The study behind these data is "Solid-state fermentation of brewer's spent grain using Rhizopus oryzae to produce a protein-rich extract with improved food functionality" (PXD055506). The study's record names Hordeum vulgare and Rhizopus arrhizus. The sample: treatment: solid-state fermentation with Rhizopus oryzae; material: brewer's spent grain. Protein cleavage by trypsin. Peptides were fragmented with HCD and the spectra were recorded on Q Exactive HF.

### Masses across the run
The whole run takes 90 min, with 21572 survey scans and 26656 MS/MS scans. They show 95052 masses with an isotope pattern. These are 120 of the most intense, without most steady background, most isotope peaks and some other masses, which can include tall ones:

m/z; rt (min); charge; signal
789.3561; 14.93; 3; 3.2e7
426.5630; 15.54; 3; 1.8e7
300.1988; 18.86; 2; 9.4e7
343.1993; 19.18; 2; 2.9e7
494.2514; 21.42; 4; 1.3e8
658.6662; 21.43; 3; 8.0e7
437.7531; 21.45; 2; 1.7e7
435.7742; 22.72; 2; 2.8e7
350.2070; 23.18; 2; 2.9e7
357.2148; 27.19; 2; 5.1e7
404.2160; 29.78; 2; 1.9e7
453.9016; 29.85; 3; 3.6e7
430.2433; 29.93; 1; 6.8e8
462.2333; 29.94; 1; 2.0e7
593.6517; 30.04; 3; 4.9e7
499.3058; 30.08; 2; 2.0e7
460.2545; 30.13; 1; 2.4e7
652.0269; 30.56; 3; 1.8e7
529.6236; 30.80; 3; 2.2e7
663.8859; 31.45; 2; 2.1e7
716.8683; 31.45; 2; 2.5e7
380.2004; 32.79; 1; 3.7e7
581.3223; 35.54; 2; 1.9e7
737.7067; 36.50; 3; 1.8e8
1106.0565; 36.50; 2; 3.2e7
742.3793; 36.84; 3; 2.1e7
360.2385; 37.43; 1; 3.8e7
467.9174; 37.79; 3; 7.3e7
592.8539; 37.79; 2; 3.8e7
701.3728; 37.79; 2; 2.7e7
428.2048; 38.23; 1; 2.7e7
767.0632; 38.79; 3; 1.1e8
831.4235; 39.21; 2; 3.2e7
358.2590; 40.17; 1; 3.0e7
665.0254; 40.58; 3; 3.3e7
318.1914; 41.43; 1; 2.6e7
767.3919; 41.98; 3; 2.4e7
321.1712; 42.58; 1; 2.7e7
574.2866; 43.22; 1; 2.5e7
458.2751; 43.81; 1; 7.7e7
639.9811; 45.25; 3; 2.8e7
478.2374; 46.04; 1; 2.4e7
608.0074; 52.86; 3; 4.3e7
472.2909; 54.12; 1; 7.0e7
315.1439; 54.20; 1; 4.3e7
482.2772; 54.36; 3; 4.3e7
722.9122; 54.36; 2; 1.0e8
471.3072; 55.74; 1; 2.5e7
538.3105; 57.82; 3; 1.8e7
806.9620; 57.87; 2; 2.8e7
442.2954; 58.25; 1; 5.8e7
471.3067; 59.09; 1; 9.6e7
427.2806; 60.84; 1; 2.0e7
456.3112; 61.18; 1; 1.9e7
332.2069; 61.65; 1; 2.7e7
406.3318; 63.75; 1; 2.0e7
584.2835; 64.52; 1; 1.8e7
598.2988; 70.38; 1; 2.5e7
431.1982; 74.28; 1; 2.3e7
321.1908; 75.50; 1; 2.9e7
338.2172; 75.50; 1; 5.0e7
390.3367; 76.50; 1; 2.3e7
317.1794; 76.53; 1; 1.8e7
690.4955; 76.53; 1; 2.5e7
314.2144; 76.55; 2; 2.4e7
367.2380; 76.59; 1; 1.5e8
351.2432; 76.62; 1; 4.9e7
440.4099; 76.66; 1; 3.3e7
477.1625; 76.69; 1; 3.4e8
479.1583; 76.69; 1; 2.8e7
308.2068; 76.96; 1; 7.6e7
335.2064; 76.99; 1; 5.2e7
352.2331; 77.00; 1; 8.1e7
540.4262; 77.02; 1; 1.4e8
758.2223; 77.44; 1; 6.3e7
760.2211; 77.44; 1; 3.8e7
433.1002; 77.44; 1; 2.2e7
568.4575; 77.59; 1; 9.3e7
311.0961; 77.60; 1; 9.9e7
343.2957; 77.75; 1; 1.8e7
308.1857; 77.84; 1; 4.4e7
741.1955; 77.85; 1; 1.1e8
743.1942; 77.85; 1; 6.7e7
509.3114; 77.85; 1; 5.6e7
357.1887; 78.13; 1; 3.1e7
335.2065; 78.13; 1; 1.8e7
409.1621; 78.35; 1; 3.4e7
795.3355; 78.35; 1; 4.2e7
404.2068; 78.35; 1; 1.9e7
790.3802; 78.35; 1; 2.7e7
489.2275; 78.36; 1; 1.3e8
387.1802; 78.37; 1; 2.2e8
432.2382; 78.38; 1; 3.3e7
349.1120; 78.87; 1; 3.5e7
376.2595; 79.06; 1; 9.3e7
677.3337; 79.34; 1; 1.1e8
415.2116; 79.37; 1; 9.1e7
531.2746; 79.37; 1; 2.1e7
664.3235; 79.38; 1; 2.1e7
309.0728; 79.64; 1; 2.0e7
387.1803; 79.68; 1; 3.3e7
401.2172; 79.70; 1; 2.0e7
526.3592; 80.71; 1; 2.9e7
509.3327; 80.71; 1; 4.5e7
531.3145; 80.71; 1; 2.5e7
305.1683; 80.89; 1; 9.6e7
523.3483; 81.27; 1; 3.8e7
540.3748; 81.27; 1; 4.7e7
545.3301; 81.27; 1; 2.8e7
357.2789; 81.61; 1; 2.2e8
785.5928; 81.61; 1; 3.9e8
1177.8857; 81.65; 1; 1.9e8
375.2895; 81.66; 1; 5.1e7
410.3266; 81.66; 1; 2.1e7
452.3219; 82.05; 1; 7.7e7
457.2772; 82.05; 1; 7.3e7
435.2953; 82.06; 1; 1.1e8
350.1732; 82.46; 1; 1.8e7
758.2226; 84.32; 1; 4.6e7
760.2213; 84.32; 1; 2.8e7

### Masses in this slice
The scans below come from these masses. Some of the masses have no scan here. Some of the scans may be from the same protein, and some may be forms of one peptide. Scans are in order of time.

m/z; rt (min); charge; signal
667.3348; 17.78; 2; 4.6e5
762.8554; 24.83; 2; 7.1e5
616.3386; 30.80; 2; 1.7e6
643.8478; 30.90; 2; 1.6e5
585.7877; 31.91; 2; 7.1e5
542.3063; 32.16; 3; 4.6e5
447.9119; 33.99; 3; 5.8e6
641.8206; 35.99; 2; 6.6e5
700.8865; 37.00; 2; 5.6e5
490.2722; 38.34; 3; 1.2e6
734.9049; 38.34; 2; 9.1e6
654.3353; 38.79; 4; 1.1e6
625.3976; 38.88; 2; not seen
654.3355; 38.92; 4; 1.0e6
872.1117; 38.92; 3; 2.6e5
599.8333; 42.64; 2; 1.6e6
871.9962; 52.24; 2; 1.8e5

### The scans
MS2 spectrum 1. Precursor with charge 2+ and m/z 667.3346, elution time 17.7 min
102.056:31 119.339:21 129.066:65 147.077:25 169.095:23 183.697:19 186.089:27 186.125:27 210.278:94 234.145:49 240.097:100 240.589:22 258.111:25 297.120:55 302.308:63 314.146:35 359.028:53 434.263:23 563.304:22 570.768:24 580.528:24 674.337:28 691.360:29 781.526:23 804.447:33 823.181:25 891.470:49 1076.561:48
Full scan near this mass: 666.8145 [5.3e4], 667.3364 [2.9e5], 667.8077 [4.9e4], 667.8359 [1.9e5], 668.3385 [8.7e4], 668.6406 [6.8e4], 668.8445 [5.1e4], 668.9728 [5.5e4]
Best match: EQGQSLQESISK 99%
Protein: Dihydropteridine reductase (G6F51_009821, A0A9P7C6T3)
Peak annotations: y2 234.15, y4 434.26, y5 563.30, y6 691.36, y7 804.45, y8 891.47, y10 1076.56, b2 258.11, y6-NH3 674.34, b2-H2O 240.10, b3-H2O 297.12, a1 102.06, int QG 186.09, int QGQ 314.15

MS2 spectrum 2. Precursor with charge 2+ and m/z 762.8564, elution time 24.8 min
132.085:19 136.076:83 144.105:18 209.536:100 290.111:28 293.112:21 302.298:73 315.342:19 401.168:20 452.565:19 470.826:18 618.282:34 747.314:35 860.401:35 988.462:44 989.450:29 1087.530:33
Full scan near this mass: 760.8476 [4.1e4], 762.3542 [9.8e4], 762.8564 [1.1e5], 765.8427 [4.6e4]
Best match: GSYEVQLEGEGEAR with an M+1 precursor 90%
Protein: START domain-containing protein (G6F51_001469, A0A9P6YM69)
Peak annotations: y6 618.28, y7 747.31, y8 860.40, y9 988.46, y10 1087.53, b3-H2O 290.11, int YE 293.11, imm. Y 136.08

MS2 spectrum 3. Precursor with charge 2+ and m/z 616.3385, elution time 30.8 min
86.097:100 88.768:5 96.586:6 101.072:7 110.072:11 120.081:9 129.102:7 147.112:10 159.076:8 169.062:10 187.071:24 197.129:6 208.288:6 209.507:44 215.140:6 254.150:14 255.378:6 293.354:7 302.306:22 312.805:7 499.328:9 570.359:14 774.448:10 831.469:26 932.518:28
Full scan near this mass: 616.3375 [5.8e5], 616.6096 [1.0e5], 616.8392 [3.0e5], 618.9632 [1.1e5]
Best match: EGITGGFAGPVVK 99%
Protein: Uncharacterized protein (G6F64_008581, A0A9P6X4S2)
Peak annotations: y1 147.11, y5 499.33, y6 570.36, y8 774.45, y9 831.47, y10 932.52, b2 187.07, y1-H2O 129.10, b2-H2O 169.06, a2 159.08, int PV 197.13, int IT 215.14, int GPV 254.15, imm. L/I 86.10, imm. F 120.08

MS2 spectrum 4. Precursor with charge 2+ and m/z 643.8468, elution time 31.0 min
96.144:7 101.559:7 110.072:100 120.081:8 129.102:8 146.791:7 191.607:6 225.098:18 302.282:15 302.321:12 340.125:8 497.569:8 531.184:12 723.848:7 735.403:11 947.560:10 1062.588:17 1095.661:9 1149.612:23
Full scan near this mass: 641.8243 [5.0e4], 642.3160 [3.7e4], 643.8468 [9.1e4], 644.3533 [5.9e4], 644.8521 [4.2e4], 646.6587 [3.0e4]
Best match: HSDIVYNLIGR 90%
Protein: NAD(P)-binding domain-containing protein (G6F51_011862, A0A9P6XYR8)
Peak annotations: y6 735.40, y8 947.56, y9 1062.59, y10 1149.61, b2 225.10, b3 340.13, imm. H 110.07

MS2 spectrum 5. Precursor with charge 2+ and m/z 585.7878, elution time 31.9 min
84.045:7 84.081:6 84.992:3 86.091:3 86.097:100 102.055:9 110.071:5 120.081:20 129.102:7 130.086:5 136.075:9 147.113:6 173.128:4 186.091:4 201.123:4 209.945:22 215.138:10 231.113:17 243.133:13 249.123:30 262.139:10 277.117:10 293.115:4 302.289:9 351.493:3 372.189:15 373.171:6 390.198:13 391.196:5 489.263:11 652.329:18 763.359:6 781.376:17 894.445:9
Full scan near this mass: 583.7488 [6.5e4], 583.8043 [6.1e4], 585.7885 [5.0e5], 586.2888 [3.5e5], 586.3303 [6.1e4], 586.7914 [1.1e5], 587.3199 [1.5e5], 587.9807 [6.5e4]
Best match: EFLEYVQDK 99%
Protein: Uncharacterized protein (G6F51_005763, A0A9P7CBS1)
Peak annotations: y1 147.11, y2 262.14, y4 489.26, y5 652.33, y7 894.45, b2 277.12, b3 390.20, b6 781.38, y1-H2O 129.10, y1-NH3 130.09, y3-NH3 373.17, b3-H2O 372.19, b6-H2O 763.36, a1 102.06, a2 249.12, int LE-CO 215.14, int LE 243.13, int EY 293.12, int YVQ 391.20, imm. E-H2O 84.05, imm. K-NH3 84.08, imm. L/I 86.10, imm. F 120.08, imm. Y 136.08

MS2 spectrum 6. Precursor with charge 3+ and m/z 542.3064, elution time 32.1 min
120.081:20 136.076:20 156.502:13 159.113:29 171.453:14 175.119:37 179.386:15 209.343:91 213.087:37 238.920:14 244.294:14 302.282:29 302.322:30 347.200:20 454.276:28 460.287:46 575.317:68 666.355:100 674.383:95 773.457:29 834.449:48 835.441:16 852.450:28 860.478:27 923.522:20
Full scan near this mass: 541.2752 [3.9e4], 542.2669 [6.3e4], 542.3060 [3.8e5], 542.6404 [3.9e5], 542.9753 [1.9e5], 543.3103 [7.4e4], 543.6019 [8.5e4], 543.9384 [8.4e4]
Best match: RVPTPDVSVVDLTAR 99%
Protein: Glyceraldehyde 3-phosphate dehydrogenase catalytic domain-containing protein (G6F51_013672, A0A9P6XRY4)
Peak annotations: y1 175.12, y3 347.20, y4 460.29, y5 575.32, y6 674.38, y7 773.46, y8 860.48, b4 454.28, b6 666.36, b8 852.45, b8-H2O 834.45, b8-NH3 835.44, int PD 213.09

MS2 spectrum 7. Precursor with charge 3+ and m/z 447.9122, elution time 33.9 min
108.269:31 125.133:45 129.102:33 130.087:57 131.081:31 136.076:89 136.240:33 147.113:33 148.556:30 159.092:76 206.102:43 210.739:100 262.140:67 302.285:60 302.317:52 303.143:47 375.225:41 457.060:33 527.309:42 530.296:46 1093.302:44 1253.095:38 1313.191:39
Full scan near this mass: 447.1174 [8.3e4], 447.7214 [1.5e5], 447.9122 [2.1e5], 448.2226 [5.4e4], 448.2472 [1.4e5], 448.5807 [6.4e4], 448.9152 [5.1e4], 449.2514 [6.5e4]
Best match: no confident match

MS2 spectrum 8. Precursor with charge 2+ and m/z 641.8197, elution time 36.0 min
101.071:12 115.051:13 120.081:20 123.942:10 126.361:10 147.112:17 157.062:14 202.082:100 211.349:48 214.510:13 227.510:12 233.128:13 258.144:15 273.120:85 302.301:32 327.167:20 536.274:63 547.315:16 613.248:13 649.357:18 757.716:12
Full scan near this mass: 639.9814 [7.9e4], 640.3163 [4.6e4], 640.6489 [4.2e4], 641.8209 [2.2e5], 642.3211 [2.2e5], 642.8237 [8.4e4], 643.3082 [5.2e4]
Best match: SNAVFDLPYEK 90%
Protein: NAD(P)-binding domain-containing protein (G6F51_011862, A0A9P6XYR8)
Peak annotations: y1 147.11, y4 536.27, y5 649.36, b2 202.08, b3 273.12, y2-H2O 258.14, imm. F 120.08

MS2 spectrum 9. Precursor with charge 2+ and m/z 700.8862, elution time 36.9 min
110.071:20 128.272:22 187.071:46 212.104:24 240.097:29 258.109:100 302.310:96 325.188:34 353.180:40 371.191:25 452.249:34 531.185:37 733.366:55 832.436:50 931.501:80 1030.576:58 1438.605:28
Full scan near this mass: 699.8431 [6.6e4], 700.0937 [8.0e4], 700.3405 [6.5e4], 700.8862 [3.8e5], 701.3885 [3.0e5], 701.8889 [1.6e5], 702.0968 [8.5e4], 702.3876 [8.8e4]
Best match: EGALVVVTDIDAAK 90%
Protein: Ketoreductase domain-containing protein (G6F64_004416, A0A9P7BTH0)
Peak annotations: y7 733.37, y8 832.44, y9 931.50, y10 1030.58, b2 187.07, b3 258.11, b4 371.19, b3-H2O 240.10, b4-H2O 353.18, b5-H2O 452.25

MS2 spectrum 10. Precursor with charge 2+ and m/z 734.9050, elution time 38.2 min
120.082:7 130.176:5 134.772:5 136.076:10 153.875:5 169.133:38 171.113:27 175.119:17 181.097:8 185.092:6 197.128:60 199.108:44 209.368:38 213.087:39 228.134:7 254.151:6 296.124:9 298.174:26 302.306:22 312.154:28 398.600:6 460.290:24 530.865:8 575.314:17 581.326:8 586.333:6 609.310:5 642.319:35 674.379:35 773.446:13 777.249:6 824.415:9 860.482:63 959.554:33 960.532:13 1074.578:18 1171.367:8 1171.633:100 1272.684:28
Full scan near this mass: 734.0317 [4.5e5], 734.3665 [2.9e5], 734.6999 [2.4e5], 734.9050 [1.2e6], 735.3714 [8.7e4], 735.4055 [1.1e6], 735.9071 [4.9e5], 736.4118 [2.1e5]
Against scan 6, this peptide measures about 156.10 Da lighter. The peaks in common include that scan's y1, y4, y5, y6, y7 and y8. Moved by the same mass: scan 6's b4 to 298.17 (b3 here).
Best match: VPTPDVSVVDLTAR 99%
Protein: Glyceraldehyde 3-phosphate dehydrogenase catalytic domain-containing protein (G6F51_013672, A0A9P6XRY4)
Peak annotations: y1 175.12, y4 460.29, y5 575.31, y6 674.38, y7 773.45, y8 860.48, y9 959.55, y10 1074.58, y11 1171.63, y12 1272.68, b2 197.13, b3 298.17, a2 169.13, int PT-CO 171.11, int PT-H2O 181.10, int PD-CO 185.09, int PT 199.11, int PD 213.09, int PDV 312.15

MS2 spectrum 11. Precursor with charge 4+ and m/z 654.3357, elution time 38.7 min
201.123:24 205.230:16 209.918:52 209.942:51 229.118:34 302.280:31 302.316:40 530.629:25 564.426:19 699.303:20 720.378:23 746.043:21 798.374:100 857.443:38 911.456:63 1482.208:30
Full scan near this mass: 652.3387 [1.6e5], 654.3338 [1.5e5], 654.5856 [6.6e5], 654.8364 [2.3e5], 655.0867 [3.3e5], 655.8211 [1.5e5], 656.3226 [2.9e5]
Best match: VLHDEFGIVEGLM[Oxidation]TTVHATTATQK 60% / something else 40%
Protein: Glyceraldehyde 3-phosphate dehydrogenase catalytic domain-containing protein (G6F51_013672, A0A9P6XRY4), if the peptide is right
Peak annotations: y7 720.38, y8 857.44, b7 798.37, b8 911.46

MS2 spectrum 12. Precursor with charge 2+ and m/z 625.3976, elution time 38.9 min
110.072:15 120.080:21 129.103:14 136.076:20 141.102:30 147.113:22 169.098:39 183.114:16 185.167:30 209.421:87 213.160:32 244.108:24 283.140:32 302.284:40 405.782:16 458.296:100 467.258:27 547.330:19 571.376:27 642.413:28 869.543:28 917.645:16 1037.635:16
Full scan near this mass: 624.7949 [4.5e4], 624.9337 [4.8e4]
Best match: VLPANIAIPLTK 99%
Protein: Uncharacterized protein (G6F51_005763, A0A9P7CBS1)
Peak annotations: y1 147.11, y4 458.30, y5 571.38, y6 642.41, y8 869.54, y10 1037.64, b2 213.16, y1-H2O 129.10, a2 185.17, int PA-CO 141.10, int PA 169.10, int PAN 283.14, int PANIA 467.26

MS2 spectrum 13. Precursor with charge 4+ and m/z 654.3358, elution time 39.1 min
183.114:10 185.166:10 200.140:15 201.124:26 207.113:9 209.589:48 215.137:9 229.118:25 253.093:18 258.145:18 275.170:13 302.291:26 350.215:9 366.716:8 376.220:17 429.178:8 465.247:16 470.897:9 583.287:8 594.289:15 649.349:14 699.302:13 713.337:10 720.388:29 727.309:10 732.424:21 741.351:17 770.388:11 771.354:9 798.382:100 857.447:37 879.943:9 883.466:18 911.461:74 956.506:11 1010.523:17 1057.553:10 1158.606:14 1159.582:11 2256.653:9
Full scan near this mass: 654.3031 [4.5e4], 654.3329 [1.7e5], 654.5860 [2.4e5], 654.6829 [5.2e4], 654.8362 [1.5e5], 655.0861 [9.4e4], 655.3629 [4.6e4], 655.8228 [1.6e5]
Best match: VLHDEFGIVEGLM[Oxidation]TTVHATTATQK 99%
Protein: Glyceraldehyde 3-phosphate dehydrogenase catalytic domain-containing protein (G6F51_013672, A0A9P6XRY4)
Peak annotations: y2 275.17, y3 376.22, y6 649.35, y7 720.39, y8 857.45, y9 956.51, y10 1057.55, y11 1158.61, b3 350.22, b4 465.25, b5 594.29, b6 741.35, b7 798.38, b8 911.46, b9 1010.52, y2-NH3 258.15, b14-H2O²⁺ 770.39, a2 185.17, a8 883.47, int TV-H2O 183.11, int TV 201.12, int VE 229.12, int HD 253.09

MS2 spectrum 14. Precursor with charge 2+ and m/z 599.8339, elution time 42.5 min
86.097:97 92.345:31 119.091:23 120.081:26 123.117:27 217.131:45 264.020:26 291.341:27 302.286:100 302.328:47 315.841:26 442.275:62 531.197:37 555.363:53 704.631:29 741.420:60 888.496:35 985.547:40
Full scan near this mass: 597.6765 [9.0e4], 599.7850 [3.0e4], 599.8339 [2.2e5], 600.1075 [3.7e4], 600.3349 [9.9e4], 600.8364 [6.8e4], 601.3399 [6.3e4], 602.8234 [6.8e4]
Best match: VNPFADIPLGR 99%
Protein: Ketoreductase domain-containing protein (G6F64_004416, A0A9P7BTH0)
Peak annotations: y4 442.28, y5 555.36, y7 741.42, y8 888.50, y9 985.55, imm. L/I 86.10, imm. F 120.08

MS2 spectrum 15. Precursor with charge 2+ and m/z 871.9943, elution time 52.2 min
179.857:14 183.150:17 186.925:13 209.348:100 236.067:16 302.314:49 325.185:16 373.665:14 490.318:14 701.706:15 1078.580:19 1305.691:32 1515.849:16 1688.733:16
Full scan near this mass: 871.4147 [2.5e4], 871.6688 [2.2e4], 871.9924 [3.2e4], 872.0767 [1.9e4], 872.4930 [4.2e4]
Best match: INPLGGLTYDNLALIR 90%
Protein: Uncharacterized protein (G6F51_005763, A0A9P7CBS1)
Peak annotations: y9 1078.58, y12 1305.69, y14 1515.85, b3 325.19

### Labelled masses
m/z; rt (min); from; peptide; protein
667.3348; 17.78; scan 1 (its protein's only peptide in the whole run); EQGQSLQESISK; Dihydropteridine reductase (A0A9P7C6T3) (rests on one peptide)
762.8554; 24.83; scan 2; GSYEVQLEGEGEAR with an M+1 precursor; START domain-containing protein (A0A9P6YM69)
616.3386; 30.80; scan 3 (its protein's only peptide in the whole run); EGITGGFAGPVVK; Uncharacterized protein (A0A9P6X4S2) (rests on one peptide)
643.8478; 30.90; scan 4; HSDIVYNLIGR; NAD(P)-binding domain-containing protein (A0A9P6XYR8)
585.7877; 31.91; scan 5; EFLEYVQDK; Uncharacterized protein (A0A9P7CBS1)
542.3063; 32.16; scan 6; RVPTPDVSVVDLTAR; Glyceraldehyde 3-phosphate dehydrogenase catalytic domain-containing protein (A0A9P6XRY4)
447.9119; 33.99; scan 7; unlabelled; -
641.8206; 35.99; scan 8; SNAVFDLPYEK; NAD(P)-binding domain-containing protein (A0A9P6XYR8)
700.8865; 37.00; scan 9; EGALVVVTDIDAAK; Ketoreductase domain-containing protein (A0A9P7BTH0)
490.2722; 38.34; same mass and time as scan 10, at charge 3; VPTPDVSVVDLTAR; Glyceraldehyde 3-phosphate dehydrogenase catalytic domain-containing protein (A0A9P6XRY4)
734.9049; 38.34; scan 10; VPTPDVSVVDLTAR; Glyceraldehyde 3-phosphate dehydrogenase catalytic domain-containing protein (A0A9P6XRY4)
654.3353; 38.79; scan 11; VLHDEFGIVEGLM[Oxidation]TTVHATTATQK (uncertain); Glyceraldehyde 3-phosphate dehydrogenase catalytic domain-containing protein (A0A9P6XRY4), if the peptide is right
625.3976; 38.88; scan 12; VLPANIAIPLTK; Uncharacterized protein (A0A9P7CBS1)
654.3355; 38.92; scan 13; VLHDEFGIVEGLM[Oxidation]TTVHATTATQK; Glyceraldehyde 3-phosphate dehydrogenase catalytic domain-containing protein (A0A9P6XRY4)
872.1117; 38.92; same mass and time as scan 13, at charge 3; VLHDEFGIVEGLM[Oxidation]TTVHATTATQK; Glyceraldehyde 3-phosphate dehydrogenase catalytic domain-containing protein (A0A9P6XRY4)
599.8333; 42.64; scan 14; VNPFADIPLGR; Ketoreductase domain-containing protein (A0A9P7BTH0)
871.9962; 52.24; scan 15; INPLGGLTYDNLALIR; Uncharacterized protein (A0A9P7CBS1)

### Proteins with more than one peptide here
- Scans 4 and 8: 2 peptides of NAD(P)-binding domain-containing protein (G6F51_011862, A0A9P6XYR8). These scans cover residues 122-132 and 355-365 of its 379 residues.
- Scans 5, 12 and 15: 3 peptides of Uncharacterized protein (G6F51_005763, A0A9P7CBS1). These scans cover residues 149-160, 185-200 and 352-360 of its 484 residues.
- Scans 6, 10 and 13: 3 peptides of Glyceraldehyde 3-phosphate dehydrogenase catalytic domain-containing protein (G6F51_013672, A0A9P6XRY4). These scans cover residues 34-57 and 105-119 of its 185 residues. Scan 11 may belong here too.
- Scans 9 and 14: 2 peptides of Ketoreductase domain-containing protein (G6F64_004416, A0A9P7BTH0). These scans cover residues 48-61 and 243-253 of its 288 residues.